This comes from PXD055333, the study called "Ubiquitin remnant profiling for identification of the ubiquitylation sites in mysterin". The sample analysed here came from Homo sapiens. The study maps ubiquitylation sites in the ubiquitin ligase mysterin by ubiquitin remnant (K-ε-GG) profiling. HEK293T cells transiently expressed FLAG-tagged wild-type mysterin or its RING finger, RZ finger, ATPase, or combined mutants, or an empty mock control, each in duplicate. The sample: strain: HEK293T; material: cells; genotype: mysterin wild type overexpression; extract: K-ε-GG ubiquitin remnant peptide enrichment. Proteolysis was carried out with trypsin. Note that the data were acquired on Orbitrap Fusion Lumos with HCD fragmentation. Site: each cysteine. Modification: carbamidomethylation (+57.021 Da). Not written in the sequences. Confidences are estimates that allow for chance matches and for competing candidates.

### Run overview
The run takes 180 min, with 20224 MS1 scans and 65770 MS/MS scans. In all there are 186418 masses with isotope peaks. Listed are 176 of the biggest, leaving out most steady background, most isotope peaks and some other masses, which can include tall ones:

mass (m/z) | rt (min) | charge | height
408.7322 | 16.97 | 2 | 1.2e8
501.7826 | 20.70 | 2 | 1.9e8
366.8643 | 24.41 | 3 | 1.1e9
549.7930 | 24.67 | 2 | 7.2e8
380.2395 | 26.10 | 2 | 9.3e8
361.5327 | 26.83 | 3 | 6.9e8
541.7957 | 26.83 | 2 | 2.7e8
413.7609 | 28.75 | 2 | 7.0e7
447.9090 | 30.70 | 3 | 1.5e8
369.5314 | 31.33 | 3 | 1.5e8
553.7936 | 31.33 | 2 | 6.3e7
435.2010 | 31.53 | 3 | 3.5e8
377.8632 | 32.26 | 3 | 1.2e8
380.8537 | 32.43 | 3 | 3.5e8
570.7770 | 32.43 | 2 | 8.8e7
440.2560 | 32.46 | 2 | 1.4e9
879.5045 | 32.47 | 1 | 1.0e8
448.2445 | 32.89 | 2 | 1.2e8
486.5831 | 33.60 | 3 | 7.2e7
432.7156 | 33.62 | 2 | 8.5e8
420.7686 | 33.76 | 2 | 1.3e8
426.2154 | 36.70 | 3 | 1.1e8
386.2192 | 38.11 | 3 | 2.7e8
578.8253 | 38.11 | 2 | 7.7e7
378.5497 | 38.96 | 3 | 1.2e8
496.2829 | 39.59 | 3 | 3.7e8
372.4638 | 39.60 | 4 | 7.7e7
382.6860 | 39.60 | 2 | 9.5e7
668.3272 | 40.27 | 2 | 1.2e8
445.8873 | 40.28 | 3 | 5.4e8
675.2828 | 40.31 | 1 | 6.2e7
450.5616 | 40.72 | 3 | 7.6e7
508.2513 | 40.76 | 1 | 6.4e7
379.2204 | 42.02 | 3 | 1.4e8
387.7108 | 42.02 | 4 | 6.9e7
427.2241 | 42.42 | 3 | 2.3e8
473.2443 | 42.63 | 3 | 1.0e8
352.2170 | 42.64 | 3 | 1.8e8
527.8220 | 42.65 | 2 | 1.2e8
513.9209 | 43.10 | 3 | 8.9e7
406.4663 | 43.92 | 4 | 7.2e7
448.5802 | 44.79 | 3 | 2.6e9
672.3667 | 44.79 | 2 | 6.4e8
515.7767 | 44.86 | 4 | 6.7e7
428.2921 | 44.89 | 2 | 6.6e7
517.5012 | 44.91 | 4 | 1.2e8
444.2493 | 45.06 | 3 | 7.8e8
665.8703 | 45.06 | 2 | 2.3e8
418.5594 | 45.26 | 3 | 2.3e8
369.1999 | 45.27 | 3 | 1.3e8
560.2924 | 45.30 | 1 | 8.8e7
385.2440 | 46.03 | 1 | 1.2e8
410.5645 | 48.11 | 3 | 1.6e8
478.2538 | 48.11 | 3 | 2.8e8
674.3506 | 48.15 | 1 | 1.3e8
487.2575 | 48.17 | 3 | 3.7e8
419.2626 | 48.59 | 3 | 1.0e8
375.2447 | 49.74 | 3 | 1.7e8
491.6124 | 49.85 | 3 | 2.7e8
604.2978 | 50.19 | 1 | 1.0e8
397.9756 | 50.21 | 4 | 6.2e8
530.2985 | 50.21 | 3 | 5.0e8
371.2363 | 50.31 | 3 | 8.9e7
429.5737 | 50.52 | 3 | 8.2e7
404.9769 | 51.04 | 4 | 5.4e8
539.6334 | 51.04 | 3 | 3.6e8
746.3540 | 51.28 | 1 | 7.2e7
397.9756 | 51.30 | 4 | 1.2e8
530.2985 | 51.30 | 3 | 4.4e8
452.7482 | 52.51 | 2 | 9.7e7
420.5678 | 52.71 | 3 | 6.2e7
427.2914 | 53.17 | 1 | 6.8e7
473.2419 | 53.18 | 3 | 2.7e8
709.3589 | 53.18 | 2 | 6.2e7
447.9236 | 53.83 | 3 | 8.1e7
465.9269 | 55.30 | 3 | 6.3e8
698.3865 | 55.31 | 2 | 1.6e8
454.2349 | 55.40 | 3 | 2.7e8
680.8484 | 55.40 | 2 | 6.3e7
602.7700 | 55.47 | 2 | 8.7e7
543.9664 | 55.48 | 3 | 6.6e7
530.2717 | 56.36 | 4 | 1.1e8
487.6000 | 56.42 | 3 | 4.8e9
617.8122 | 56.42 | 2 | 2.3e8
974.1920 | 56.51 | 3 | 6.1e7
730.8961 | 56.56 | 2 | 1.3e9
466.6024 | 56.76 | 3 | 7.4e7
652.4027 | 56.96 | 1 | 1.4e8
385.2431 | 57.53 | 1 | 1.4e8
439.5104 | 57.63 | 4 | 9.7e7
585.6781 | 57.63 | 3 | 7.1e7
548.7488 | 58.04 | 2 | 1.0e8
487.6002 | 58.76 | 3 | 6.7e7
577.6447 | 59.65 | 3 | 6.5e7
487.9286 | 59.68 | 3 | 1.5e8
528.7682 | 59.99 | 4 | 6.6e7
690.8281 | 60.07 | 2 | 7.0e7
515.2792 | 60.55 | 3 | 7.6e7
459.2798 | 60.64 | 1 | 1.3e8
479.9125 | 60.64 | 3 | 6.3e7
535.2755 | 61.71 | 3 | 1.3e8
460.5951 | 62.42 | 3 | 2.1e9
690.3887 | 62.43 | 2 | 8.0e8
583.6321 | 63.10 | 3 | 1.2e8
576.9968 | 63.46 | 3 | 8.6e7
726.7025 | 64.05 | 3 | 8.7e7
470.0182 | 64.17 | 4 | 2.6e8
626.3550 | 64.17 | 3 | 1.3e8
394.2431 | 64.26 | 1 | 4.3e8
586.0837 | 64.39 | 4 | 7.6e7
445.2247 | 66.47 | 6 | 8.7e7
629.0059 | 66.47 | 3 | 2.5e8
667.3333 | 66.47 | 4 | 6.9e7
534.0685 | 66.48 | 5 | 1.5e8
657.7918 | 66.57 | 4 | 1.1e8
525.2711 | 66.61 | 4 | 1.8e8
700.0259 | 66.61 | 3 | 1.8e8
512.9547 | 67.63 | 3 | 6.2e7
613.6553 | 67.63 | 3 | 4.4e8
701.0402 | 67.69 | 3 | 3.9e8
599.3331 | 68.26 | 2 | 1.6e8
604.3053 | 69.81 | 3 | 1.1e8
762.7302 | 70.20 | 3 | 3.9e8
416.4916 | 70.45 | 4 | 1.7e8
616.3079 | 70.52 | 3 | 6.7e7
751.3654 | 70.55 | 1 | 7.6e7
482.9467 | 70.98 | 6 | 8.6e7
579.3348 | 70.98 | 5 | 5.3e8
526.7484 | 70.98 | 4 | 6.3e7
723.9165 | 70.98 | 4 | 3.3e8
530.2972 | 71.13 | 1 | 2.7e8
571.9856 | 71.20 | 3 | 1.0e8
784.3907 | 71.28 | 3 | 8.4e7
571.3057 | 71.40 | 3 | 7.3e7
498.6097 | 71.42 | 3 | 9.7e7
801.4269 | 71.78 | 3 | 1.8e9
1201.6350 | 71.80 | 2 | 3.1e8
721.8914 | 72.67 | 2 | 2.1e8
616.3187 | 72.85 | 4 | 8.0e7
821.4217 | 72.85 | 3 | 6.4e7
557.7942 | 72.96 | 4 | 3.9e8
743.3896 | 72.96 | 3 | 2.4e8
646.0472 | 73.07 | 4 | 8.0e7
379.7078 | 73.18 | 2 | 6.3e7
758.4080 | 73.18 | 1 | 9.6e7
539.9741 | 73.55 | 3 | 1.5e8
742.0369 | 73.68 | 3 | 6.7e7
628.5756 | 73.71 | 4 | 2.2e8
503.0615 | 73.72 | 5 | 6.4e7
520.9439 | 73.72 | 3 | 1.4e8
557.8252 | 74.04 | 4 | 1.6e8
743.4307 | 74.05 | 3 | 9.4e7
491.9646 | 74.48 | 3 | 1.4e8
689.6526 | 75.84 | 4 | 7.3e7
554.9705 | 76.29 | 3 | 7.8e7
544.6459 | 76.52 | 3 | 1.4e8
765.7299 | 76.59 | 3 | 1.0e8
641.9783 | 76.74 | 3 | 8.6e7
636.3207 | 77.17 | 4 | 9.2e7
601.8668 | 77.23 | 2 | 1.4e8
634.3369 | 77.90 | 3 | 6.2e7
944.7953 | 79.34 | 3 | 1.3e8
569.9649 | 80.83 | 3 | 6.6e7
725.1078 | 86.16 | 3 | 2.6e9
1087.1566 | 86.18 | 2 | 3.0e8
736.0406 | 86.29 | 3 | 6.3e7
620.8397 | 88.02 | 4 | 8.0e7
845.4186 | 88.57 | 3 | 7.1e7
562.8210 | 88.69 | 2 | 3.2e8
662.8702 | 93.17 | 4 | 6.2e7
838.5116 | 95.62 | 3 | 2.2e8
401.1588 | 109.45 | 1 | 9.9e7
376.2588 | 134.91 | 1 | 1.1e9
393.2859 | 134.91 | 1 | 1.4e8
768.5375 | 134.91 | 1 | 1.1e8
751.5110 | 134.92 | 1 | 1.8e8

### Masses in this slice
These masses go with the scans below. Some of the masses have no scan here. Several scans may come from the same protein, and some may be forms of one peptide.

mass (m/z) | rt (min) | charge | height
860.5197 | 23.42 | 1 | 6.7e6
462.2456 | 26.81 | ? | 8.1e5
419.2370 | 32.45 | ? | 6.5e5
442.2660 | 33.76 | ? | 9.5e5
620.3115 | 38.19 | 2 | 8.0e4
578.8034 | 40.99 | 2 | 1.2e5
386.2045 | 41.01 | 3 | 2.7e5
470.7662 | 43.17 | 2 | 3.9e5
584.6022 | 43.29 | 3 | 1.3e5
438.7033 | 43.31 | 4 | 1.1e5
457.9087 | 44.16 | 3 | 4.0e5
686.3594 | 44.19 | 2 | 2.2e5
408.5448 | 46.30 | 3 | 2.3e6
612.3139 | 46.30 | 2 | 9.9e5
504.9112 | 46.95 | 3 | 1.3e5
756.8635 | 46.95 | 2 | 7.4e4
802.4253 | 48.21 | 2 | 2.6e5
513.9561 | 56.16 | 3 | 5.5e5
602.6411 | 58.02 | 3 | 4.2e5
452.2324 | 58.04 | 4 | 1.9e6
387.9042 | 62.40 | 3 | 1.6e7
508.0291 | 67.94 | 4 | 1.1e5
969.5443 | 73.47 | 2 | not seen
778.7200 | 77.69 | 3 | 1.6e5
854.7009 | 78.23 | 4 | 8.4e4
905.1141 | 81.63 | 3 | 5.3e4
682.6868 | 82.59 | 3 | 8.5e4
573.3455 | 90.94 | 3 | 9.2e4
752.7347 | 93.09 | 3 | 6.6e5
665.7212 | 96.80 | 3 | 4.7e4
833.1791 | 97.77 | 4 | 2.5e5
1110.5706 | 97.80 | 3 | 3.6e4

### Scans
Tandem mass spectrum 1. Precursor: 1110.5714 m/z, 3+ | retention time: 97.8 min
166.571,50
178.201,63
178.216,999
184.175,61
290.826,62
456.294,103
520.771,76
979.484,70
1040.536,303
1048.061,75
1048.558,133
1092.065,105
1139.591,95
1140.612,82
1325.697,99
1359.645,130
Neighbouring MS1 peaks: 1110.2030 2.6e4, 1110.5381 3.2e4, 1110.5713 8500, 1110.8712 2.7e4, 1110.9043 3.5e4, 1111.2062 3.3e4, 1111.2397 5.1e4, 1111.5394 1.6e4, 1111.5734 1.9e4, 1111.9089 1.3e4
Peak assignments: 456.294 y_4; 1040.536 y_9; 520.771 y_9++; 1139.591 y_10; 1325.697 y_11; 1048.061 y_19++; 1048.558 y_19++ 13C
Sequences that fit:
#1 ISGIK(gg)DFSWSPGGNIIAFWVPEDKDIPAR: tentative, 60%
Protein: Eukaryotic translation initiation factor 3 subunit B (EIF3B, P55884), if the peptide is right

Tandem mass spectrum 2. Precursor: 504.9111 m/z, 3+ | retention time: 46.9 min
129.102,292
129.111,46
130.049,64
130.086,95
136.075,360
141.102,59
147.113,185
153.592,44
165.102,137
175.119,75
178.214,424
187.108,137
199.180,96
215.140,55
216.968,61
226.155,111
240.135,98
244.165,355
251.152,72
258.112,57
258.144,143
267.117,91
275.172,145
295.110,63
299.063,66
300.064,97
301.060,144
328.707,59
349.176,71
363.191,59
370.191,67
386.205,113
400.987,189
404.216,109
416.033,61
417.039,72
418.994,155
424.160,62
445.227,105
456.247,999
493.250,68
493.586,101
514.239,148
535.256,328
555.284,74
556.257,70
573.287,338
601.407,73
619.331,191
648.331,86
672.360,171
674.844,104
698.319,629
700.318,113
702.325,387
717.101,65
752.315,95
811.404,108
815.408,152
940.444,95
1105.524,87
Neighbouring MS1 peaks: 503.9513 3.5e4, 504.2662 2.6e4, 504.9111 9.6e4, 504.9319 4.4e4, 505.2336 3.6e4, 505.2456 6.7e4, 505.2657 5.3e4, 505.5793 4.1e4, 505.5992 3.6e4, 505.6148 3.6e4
Peak assignments: 147.113 y_1; 275.172 y_2; 404.216 y_3; 535.256 y_4; 698.319 y_5; 811.404 y_6; 940.444 y_7; 445.227 b_3; 573.287 b_4; 702.325 b_5; 815.408 b_6; 129.102 y_1-H2O; 130.086 y_1-NH3; 258.144 y_2-NH3; 386.205 y_3-H2O; 556.257 b_4-NH3; 136.075 Imm-Y
Sequences that fit:
#1 K(gg)MAQELYMEQK: firm, 99%
Protein: Eukaryotic translation initiation factor 3 subunit B (EIF3B, P55884)

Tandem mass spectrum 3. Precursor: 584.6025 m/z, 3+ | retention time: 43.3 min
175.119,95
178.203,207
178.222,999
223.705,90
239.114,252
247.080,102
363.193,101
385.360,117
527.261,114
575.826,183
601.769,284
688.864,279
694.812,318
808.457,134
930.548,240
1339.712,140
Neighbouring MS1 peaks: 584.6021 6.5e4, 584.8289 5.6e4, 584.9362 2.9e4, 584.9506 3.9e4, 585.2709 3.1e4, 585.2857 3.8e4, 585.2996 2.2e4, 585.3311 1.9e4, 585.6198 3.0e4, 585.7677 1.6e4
Peak assignments: 175.119 y_1; 363.193 y_5++; 601.769 y_9++; 694.812 y_10++
Sequences that fit:
#1 YSIWCSTEHGNK(gg)R: good, 90%
Protein: YTH domain-containing family protein 1 (YTHDF1, Q9BYJ9) (or a close relative)

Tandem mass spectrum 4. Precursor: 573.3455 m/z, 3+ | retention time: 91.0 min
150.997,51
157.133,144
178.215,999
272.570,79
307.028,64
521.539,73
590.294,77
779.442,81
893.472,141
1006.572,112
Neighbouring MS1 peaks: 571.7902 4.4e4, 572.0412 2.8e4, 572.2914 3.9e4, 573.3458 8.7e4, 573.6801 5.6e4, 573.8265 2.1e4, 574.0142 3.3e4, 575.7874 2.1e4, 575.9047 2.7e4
Peak assignments: 779.442 y_5; 893.472 y_6; 1006.572 y_7; 157.133 a_2
Sequences that fit:
#1 ALSLLTLLNVYQK(gg)K: tentative, 55%
Protein: Protein TASOR (TASOR, Q9UK61), if the peptide is right

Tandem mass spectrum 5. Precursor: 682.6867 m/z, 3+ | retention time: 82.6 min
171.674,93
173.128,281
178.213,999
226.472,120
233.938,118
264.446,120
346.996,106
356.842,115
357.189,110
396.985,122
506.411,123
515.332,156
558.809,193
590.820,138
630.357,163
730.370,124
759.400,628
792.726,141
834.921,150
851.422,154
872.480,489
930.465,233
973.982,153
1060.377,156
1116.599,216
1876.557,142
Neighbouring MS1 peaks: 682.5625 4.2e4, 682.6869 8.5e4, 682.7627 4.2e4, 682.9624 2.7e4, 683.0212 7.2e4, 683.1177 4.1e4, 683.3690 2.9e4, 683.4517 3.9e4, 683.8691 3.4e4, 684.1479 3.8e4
Peak assignments: 515.332 y_4; 630.357 y_5; 759.400 y_6; 872.480 y_7; 1116.599 y_9; 558.809 y_9++; 930.465 b_7; 173.128 a_2; 357.189 internal-NK(gg)
Sequences that fit:
#1 SLNK(gg)QMNPFIEDILNR: good, 90%
Protein: Exportin-T (XPOT, O43592)

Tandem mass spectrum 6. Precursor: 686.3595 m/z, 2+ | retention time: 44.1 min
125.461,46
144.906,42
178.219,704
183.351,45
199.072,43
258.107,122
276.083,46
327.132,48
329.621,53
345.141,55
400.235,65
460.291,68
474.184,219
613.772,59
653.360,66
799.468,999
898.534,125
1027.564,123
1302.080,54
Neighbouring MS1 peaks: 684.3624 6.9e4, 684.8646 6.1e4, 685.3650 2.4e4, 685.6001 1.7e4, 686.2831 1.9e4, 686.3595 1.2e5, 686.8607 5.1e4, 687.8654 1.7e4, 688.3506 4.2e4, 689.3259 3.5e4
Peak assignments: 460.291 y_3; 799.468 y_6; 400.235 y_6++; 898.534 y_7; 1027.564 y_8; 345.141 b_3; 474.184 b_4; 199.072 b_2-H2O; 327.132 b_3-H2O; 258.107 internal-QE; 653.360 internal-PLEK(gg)A
Sequences that fit:
#1 DTQEVPLEK(gg)AK: good, 85%
Protein: YTH domain-containing family protein 1 (YTHDF1, Q9BYJ9) (or a close relative)

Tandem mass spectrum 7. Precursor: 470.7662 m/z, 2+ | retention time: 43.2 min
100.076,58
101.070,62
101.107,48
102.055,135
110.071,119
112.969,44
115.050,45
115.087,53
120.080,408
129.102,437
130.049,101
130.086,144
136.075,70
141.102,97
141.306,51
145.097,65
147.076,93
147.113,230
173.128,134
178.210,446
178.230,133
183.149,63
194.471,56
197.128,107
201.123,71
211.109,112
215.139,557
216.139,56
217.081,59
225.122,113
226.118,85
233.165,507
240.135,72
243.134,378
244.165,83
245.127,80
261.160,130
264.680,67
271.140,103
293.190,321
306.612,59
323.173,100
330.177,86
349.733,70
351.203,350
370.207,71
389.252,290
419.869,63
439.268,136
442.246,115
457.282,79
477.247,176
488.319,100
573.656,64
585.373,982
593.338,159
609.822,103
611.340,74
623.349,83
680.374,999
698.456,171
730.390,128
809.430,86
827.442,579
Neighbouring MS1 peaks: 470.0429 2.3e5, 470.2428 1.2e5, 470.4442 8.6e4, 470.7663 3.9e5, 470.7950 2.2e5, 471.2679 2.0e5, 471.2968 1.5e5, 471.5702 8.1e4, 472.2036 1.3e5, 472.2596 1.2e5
Peak assignments: 147.113 y_1; 351.203 y_3; 593.338 y_4; 680.374 y_5; 827.442 y_6; 261.160 b_2; 129.102 y_1-H2O; 130.086 y_1-NH3; 809.430 y_6-H2O; 330.177 b_3-H2O; 233.165 a_2; 477.247 internal-FSK(gg); 101.107 Imm-K; 120.080 Imm-F
Sequences that fit:
#1 IFSK(gg)FGK: firm, 98%
Protein: Eukaryotic translation initiation factor 3 subunit B (EIF3B, P55884)

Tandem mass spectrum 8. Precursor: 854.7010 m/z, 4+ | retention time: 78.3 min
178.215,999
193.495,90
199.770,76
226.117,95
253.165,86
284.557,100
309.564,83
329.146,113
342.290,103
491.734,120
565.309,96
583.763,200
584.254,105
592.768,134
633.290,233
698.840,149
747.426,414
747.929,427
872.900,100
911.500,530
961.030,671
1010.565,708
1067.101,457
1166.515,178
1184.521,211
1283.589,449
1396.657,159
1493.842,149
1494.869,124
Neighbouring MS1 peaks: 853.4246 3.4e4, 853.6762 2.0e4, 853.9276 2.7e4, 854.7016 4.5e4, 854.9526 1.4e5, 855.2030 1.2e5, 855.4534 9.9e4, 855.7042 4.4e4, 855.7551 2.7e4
Peak assignments: 1493.842 y_12; 747.426 y_12++; 911.500 y_15++; 961.030 y_16++; 1010.565 y_17++; 1067.101 y_18++; 491.734 b_9++; 1184.521 b_11; 592.768 b_11++; 1283.589 b_12; 698.840 b_13++; 1166.515 b_11-H2O; 583.763 b_11-H2O++; 584.254 b_11-NH3++; 633.290 b_12-H2O++; 329.146 internal-QEA; 747.929 y_12++ 13C
Sequences that fit:
#1 DRPQEADGIDSVIVVDNVPQVGPDRLEK(gg)LK: tentative, 50%
#2 DRPQEADGIDSVIVVDNVPQVGPDRLEKLK(gg): speculative, 10%
These differ only in where the modification sits.
Protein: Eukaryotic translation initiation factor 3 subunit B (EIF3B, P55884), if the peptide is right

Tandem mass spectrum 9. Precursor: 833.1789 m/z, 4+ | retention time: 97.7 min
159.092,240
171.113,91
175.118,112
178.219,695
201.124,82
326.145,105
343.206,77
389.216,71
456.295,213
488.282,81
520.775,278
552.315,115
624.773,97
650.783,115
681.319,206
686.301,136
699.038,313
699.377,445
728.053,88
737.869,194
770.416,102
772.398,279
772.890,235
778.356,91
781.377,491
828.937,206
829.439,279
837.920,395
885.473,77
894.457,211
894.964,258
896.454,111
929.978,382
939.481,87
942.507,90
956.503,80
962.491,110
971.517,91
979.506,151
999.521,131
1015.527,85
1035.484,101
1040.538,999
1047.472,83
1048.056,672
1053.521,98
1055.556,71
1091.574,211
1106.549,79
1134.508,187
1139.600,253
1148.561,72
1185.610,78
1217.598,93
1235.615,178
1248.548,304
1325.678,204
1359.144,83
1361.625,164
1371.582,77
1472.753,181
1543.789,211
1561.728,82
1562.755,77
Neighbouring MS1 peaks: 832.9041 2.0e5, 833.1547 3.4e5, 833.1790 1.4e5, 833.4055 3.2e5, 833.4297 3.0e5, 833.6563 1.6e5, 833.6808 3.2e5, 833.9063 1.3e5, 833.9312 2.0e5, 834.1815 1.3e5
Peak assignments: 175.118 y_1; 343.206 y_3; 456.295 y_4; 1040.538 y_9; 520.775 y_9++; 1139.600 y_10; 1325.678 y_11; 1472.753 y_12; 1543.789 y_13; 772.398 y_13++; 828.937 y_14++; 885.473 y_15++; 942.507 y_16++; 999.521 y_18++; 1048.056 y_19++; 699.038 y_19+++; 1091.574 y_20++; 728.053 y_20+++; 201.124 b_2; 962.491 b_8; 1148.561 b_9; 1235.615 b_10; 1217.598 b_10-H2O; 1185.610 b_21-NH3++; 326.145 internal-PGGN; 552.315 internal-PGGNII; 159.092 Imm-W; 699.377 y_19+++ 13C; 829.439 y_14++ 13C
Sequences that fit:
#1 ISGIK(gg)DFSWSPGGNIIAFWVPEDKDIPAR: firm, 99%
Protein: Eukaryotic translation initiation factor 3 subunit B (EIF3B, P55884)
Apparently also in the isolation window: GLADKQGPEECDAVALLSLINSCDHFVVDR, charge 4, m/z 832.90; its peaks: 171.113 b_2; 389.216 y_3; 488.282 y_4; 1047.472 y_8; 1248.548 y_10; 1361.625 y_11; 1371.582 b_13

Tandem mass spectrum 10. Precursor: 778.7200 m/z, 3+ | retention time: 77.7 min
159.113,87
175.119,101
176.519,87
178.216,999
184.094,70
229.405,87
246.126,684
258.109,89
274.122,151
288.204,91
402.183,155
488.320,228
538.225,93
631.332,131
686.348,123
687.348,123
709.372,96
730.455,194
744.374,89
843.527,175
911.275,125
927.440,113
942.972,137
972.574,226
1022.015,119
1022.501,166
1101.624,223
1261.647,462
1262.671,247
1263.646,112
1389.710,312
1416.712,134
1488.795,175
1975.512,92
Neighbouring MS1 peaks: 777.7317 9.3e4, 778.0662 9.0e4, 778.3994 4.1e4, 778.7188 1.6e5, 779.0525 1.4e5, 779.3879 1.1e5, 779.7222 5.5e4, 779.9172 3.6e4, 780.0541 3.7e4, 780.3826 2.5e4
Peak assignments: 175.119 y_1; 288.204 y_2; 488.320 y_4; 730.455 y_5; 843.527 y_6; 972.574 y_7; 1101.624 y_8; 1261.647 y_9; 631.332 y_9++; 1389.710 y_10; 1488.795 y_11; 274.122 b_2; 402.183 b_3; 686.348 y_10-H2O++; 1022.015 y_16-H2O++; 1022.501 y_16-NH3++; 927.440 b_8-H2O; 246.126 a_2; 258.109 internal-QE
Sequences that fit:
#1 CLQEESVVQCEELK(gg)SLLR: firm, 99%
Protein: GRIP and coiled-coil domain-containing protein 2 (GCC2, Q8IWJ2)

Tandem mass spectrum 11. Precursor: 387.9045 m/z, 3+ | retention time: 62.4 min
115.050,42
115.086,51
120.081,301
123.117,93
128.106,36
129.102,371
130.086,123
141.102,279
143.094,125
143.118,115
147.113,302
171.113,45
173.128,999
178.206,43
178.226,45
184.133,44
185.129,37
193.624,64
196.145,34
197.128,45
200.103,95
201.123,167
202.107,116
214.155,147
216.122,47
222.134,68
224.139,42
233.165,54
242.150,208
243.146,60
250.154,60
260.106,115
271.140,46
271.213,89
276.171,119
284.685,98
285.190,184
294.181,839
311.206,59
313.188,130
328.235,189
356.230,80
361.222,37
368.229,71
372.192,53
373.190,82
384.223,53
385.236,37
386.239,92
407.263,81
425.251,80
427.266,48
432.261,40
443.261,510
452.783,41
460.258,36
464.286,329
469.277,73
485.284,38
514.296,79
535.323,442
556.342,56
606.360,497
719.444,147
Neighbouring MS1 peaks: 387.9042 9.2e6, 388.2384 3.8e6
Peak assignments: 147.113 y_1; 294.181 y_2; 407.263 y_3; 464.286 y_4; 535.323 y_5; 606.360 y_6; 719.444 y_7; 201.123 b_2; 443.261 b_3; 222.134 b_3++; 556.342 b_4; 129.102 y_1-H2O; 130.086 y_1-NH3; 276.171 y_2-H2O; 425.251 b_3-H2O; 173.128 a_2; 143.118 internal-GI-CO; 171.113 internal-GI; 185.129 internal-IA; 200.103 internal-AAG; 242.150 internal-AGI; 313.188 internal-IAAG; 328.235 internal-LK(gg)-CO; 356.230 internal-LK(gg); 427.266 internal-K(gg)IA; 120.081 Imm-F
Sequences that fit:
#1 SLK(gg)IAAGIFK: firm, 99%
Protein: BRO1 domain-containing protein BROX (BROX, Q5VW32)

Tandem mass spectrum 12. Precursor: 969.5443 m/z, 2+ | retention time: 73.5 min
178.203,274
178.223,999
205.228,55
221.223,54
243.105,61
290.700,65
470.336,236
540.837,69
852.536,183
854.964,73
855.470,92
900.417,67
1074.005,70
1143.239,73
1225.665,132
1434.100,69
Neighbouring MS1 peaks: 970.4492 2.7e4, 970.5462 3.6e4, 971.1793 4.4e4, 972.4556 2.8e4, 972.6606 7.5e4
Peak assignments: 470.336 y_4; 852.536 y_7; 243.105 b_2
Sequences that fit:
#1 NQLSSQK(gg)SVPWVPILK: tentative, 60%
Protein: Sialin (SLC17A5, Q9NRA2), if the peptide is right

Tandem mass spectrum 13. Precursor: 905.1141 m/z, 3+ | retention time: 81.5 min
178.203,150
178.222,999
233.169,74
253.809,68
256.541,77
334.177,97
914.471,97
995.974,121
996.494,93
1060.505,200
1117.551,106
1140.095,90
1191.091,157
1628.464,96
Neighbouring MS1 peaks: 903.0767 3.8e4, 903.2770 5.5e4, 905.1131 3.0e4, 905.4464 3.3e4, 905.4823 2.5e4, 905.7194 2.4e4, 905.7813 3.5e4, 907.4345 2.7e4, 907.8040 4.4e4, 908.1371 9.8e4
Peak assignments: 914.471 y_17++; 995.974 y_18++; 1060.505 y_19++; 334.177 b_3
Sequences that fit:
#1 GYIFLEYASPAHAVDAVK(gg)NADGYK: tentative, 55%
#2 GYIFLEYASPAHAVDAVKNADGYK(gg): speculative, 5%
These differ only in where the modification sits.
Protein: Eukaryotic translation initiation factor 3 subunit B (EIF3B, P55884), if the peptide is right

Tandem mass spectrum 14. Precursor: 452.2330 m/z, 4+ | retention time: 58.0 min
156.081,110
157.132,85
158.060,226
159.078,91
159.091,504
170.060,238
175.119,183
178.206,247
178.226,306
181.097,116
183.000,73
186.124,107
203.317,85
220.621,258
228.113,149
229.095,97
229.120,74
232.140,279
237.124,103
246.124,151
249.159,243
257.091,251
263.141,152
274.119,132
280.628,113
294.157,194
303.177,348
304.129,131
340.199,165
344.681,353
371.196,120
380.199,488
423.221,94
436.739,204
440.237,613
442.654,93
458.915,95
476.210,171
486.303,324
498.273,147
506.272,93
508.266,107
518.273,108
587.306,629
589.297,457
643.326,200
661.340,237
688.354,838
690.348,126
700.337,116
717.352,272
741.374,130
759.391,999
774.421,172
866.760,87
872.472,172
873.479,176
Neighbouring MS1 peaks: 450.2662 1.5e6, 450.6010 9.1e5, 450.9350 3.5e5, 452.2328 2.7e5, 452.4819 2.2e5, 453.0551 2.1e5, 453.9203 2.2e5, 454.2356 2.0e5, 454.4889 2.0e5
Peak assignments: 175.119 y_1; 303.177 y_2; 440.237 y_3; 220.621 y_3++; 587.306 y_4; 294.157 y_4++; 688.354 y_5; 344.681 y_5++; 759.391 y_6; 380.199 y_6++; 872.472 y_7; 436.739 y_7++; 518.273 y_8++; 274.119 b_2; 741.374 y_6-H2O; 371.196 y_6-H2O++; 246.124 a_2; 159.078 internal-GT; 340.199 internal-PK(gg); 774.421 internal-PK(gg)GTYL; 159.091 Imm-W; 873.479 y_7 13C
Sequences that fit:
#1 WSPK(gg)GTYLATFHQR: firm, 99%
Protein: Eukaryotic translation initiation factor 3 subunit B (EIF3B, P55884)

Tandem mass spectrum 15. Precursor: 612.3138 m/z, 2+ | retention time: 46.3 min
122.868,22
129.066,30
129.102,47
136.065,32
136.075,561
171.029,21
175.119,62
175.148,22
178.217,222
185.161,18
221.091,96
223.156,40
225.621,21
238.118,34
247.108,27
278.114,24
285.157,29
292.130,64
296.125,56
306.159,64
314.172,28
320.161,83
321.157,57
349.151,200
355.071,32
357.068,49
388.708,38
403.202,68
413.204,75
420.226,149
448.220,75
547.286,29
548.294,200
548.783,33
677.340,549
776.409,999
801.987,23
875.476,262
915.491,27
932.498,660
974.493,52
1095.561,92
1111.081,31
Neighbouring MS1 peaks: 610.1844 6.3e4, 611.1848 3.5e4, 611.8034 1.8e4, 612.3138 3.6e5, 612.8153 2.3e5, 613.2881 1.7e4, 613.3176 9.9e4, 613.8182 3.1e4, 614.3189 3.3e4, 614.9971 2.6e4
Peak assignments: 175.119 y_1; 306.159 y_2; 548.294 y_3; 677.340 y_4; 776.409 y_5; 388.708 y_5++; 875.476 y_6; 932.498 y_7; 1095.561 y_8; 129.066 b_2; 292.130 b_3; 349.151 b_4; 448.220 b_5; 547.286 b_6; 321.157 a_4; 420.226 a_5; 221.091 internal-YG; 320.161 internal-YGV; 136.075 Imm-Y
Sequences that fit:
#1 GAYGVVEK(gg)MR: firm, 99%
Protein: Dual specificity mitogen-activated protein kinase kinase 6 (MAP2K6, P52564)

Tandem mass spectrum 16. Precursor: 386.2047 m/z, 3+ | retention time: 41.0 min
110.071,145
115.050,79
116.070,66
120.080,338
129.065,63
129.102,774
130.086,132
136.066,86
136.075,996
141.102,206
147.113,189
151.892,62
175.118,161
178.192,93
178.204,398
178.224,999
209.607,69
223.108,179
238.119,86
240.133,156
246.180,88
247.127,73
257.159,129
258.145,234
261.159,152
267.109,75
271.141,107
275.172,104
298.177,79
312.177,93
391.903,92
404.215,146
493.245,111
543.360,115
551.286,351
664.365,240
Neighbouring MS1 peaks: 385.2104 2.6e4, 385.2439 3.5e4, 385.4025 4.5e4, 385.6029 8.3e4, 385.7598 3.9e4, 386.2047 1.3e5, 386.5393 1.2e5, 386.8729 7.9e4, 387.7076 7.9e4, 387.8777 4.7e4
Peak assignments: 147.113 y_1; 275.172 y_2; 404.215 y_3; 551.286 y_4; 664.365 y_5; 493.245 b_3; 247.127 b_3++; 129.102 y_1-H2O; 130.086 y_1-NH3; 258.145 y_2-NH3; 238.119 b_3-H2O++; 223.108 a_2; 261.159 internal-IF; 120.080 Imm-F; 136.075 Imm-Y
Sequences that fit:
#1 YSK(gg)IFEQK: firm, 99%
Protein: Eukaryotic translation initiation factor 3 subunit B (EIF3B, P55884)

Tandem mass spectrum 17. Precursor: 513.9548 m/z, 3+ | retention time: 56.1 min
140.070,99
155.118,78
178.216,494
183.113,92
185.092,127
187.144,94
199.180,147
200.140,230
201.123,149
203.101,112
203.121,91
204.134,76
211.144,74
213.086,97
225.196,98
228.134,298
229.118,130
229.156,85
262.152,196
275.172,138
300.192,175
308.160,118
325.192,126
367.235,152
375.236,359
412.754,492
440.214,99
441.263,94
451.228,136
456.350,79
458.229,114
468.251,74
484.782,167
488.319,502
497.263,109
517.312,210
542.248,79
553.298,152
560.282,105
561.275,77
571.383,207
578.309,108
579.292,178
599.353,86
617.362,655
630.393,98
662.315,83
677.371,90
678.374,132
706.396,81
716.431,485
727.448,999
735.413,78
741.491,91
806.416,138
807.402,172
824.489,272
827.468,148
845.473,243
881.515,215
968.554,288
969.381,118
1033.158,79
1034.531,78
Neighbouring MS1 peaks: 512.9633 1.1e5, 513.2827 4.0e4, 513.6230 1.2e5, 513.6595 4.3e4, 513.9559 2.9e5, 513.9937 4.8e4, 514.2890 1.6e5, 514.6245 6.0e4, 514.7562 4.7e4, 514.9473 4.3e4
Peak assignments: 262.152 y_2; 375.236 y_3; 488.319 y_4; 617.362 y_5; 716.431 y_6; 845.473 y_7; 706.396 y_11++; 599.353 y_5-H2O; 827.468 y_7-H2O; 451.228 b_3-NH3; 578.309 b_4-H2O; 579.292 b_4-NH3; 677.371 b_5-H2O; 806.416 b_6-H2O; 807.402 b_6-NH3; 1034.531 b_8-H2O
Sequences that fit:
#1 QPK(gg)QVEVELLSR: firm, 99%
Protein: Ceramide synthase 2 (CERS2, Q96G23)

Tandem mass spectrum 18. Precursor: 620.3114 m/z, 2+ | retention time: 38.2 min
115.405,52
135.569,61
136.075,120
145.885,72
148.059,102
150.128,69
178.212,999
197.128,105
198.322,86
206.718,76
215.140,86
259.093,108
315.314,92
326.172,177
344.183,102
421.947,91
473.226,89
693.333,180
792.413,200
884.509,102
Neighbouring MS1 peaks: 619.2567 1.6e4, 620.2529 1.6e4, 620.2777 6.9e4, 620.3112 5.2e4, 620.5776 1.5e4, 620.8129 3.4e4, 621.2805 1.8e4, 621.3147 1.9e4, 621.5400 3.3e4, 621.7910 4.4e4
Peak assignments: 693.333 y_4; 792.413 y_5; 136.075 Imm-Y
Sequences that fit:
#1 GAYGVVEK(gg)M(ox)R: tentative, 60%
Protein: Dual specificity mitogen-activated protein kinase kinase 6 (MAP2K6, P52564), if the peptide is right

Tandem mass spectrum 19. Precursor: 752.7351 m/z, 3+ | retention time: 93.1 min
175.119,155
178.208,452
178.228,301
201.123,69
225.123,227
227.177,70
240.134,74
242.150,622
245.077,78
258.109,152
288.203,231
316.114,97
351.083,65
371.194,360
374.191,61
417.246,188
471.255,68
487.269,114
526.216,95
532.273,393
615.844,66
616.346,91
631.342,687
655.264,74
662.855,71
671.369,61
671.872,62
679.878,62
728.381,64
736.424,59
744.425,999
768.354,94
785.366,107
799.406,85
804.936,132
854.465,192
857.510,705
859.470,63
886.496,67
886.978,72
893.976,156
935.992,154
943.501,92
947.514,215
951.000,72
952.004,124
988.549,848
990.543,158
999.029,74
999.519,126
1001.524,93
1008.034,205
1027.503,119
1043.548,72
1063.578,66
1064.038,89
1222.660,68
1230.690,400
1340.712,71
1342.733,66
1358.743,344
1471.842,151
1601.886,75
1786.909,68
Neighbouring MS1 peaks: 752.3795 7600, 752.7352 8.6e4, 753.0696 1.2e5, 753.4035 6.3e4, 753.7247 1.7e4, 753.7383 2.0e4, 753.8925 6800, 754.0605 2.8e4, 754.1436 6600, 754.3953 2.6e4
Peak assignments: 175.119 y_1; 288.203 y_2; 417.246 y_3; 532.273 y_4; 631.342 y_5; 744.425 y_6; 857.510 y_7; 988.549 y_8; 1230.690 y_9; 615.844 y_9++; 1358.743 y_10; 679.878 y_10++; 1471.842 y_11; 736.424 y_11++; 893.976 y_14++; 943.501 y_15++; 1008.034 y_16++; 242.150 b_2; 371.194 b_3; 785.366 b_7; 671.369 y_10-NH3++; 999.029 y_16-H2O++; 999.519 y_16-NH3++; 225.123 b_2-NH3; 854.465 b_14-NH3++; 227.177 internal-LL; 245.077 internal-DE; 258.109 internal-QE; 316.114 internal-ADE; 487.269 internal-K(gg)ML; 616.346 y_9++ 13C; 671.872 y_10-NH3++ 13C
Sequences that fit:
#1 IQEVADELQK(gg)MLLVDELR: firm, 99%
Protein: ADP-ribosylation factor 4 (ARF4, P18085)

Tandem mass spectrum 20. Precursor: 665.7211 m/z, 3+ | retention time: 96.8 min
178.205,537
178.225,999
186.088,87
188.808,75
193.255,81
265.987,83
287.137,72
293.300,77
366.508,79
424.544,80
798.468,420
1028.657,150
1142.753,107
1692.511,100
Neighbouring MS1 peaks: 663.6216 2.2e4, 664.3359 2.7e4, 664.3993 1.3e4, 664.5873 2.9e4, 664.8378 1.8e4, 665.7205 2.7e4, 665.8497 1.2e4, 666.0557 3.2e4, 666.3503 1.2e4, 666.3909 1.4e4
Peak assignments: 1028.657 y_9; 798.468 y_14++; 186.088 b_2; 287.137 b_3
Sequences that fit:
#1 GQTIPEDILGK(gg)IAVSIVK: tentative, 45%
#2 GQTIPEDILGKIAVSIVK(gg): speculative, 10%
These differ only in where the modification sits.
Protein: Dual specificity mitogen-activated protein kinase kinase 6 (MAP2K6, P52564), if the peptide is right

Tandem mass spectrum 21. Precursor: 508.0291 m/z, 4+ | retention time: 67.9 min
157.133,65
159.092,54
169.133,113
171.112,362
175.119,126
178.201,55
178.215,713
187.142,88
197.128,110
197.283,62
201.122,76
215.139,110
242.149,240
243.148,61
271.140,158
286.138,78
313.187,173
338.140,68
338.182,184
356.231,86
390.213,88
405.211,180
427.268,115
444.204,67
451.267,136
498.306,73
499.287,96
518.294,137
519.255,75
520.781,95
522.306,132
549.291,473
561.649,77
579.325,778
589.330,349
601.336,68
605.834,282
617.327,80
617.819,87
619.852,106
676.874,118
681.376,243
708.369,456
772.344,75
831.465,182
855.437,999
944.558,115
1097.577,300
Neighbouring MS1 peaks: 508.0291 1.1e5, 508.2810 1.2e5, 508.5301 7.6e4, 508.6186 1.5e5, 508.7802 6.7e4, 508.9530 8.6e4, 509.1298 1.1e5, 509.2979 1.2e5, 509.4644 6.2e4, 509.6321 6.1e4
Peak assignments: 175.119 y_1; 405.211 y_3; 518.294 y_4; 589.330 y_5; 831.465 y_6; 944.558 y_7; 313.187 b_3
Sequences that fit:
#1 SKPVTEGTGDIIK(gg)ALTER: good, 90%
Protein: GRIP and coiled-coil domain-containing protein 2 (GCC2, Q8IWJ2)

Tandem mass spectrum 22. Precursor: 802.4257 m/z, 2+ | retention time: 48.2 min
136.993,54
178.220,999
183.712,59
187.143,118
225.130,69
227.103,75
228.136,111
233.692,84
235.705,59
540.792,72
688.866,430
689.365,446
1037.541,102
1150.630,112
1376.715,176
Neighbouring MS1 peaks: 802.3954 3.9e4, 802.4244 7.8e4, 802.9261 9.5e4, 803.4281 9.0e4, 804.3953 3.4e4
Peak assignments: 1037.541 y_8; 1150.630 y_9; 1376.715 y_11; 688.866 y_11++; 228.136 b_2; 689.365 y_11++ 13C
Sequences that fit:
#1 INPELNQK(gg)GYSVK: fair, 80%
#2 INPELNQKGYSVK(gg): speculative, 10%
These differ only in where the modification sits.
Protein: Dual specificity mitogen-activated protein kinase kinase 6 (MAP2K6, P52564)

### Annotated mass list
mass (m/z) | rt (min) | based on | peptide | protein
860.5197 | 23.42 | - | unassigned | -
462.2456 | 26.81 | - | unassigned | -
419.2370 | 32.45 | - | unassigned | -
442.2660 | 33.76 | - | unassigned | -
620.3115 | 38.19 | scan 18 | GAYGVVEK(gg)M(ox)R (uncertain) | MAP2K6, if the peptide is right
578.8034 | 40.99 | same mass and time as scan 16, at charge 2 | YSK(gg)IFEQK | EIF3B
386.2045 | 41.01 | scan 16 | YSK(gg)IFEQK | EIF3B
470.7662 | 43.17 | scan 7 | IFSK(gg)FGK | EIF3B
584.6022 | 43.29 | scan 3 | YSIWCSTEHGNK(gg)R | YTHDF1 (or a close relative)
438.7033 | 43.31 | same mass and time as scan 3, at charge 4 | YSIWCSTEHGNK(gg)R | YTHDF1 (or a close relative)
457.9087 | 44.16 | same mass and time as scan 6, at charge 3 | DTQEVPLEK(gg)AK | YTHDF1 (or a close relative)
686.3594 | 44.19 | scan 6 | DTQEVPLEK(gg)AK | YTHDF1 (or a close relative)
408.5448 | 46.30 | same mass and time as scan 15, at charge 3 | GAYGVVEK(gg)MR | MAP2K6
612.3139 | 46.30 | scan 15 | GAYGVVEK(gg)MR | MAP2K6
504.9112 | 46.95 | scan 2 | K(gg)MAQELYMEQK | EIF3B
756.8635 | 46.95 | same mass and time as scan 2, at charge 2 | K(gg)MAQELYMEQK | EIF3B
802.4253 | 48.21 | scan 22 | INPELNQK(gg)GYSVK (site uncertain) | MAP2K6
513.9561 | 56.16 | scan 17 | QPK(gg)QVEVELLSR | CERS2
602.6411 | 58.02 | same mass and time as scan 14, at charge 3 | WSPK(gg)GTYLATFHQR | EIF3B
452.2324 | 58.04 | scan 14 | WSPK(gg)GTYLATFHQR | EIF3B
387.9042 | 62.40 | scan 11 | SLK(gg)IAAGIFK | BROX
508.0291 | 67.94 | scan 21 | SKPVTEGTGDIIK(gg)ALTER | GCC2
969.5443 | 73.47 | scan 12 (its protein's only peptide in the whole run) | NQLSSQK(gg)SVPWVPILK (uncertain) | SLC17A5, if the peptide is right (rests on one peptide)
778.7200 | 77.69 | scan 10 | CLQEESVVQCEELK(gg)SLLR | GCC2
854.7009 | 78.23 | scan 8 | DRPQEADGIDSVIVVDNVPQVGPDRLEK(gg)LK (only a guess) | EIF3B, if the peptide is right
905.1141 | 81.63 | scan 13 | GYIFLEYASPAHAVDAVK(gg)NADGYK (uncertain) | EIF3B, if the peptide is right
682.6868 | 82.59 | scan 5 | SLNK(gg)QMNPFIEDILNR | XPOT
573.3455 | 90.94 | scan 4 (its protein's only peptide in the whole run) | ALSLLTLLNVYQK(gg)K (uncertain) | TASOR, if the peptide is right (rests on one peptide)
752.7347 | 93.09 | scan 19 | IQEVADELQK(gg)MLLVDELR | ARF4
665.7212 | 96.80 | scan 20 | GQTIPEDILGK(gg)IAVSIVK (only a guess) | MAP2K6, if the peptide is right
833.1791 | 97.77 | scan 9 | ISGIK(gg)DFSWSPGGNIIAFWVPEDKDIPAR | EIF3B
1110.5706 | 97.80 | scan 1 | ISGIK(gg)DFSWSPGGNIIAFWVPEDKDIPAR (uncertain) | EIF3B, if the peptide is right

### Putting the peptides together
- Scans 2, 7, 9, 14 and 16: 5 peptides of Eukaryotic translation initiation factor 3 subunit B (EIF3B, P55884). These scans cover residues 210-216, 342-355, 464-492, 727-734 and 762-772 of its 814 residues. Scans 1, 8 and 13 may belong here too.
- Scans 3 and 6: 2 peptides of YTH domain-containing family protein 1 (YTHDF1, Q9BYJ9). These scans cover residues 408-420 and 507-517 of its 559 residues. Each could also come from a close relative.
- Scans 10 and 21: 2 peptides of GRIP and coiled-coil domain-containing protein 2 (GCC2, Q8IWJ2). These scans cover residues 60-77 and 817-834 of its 1684 residues.
- Scans 15 and 22: 2 peptides of Dual specificity mitogen-activated protein kinase kinase 6 (MAP2K6, P52564). These scans cover residues 62-71 and 225-237 of its 334 residues. Scans 18 and 20 may belong here too.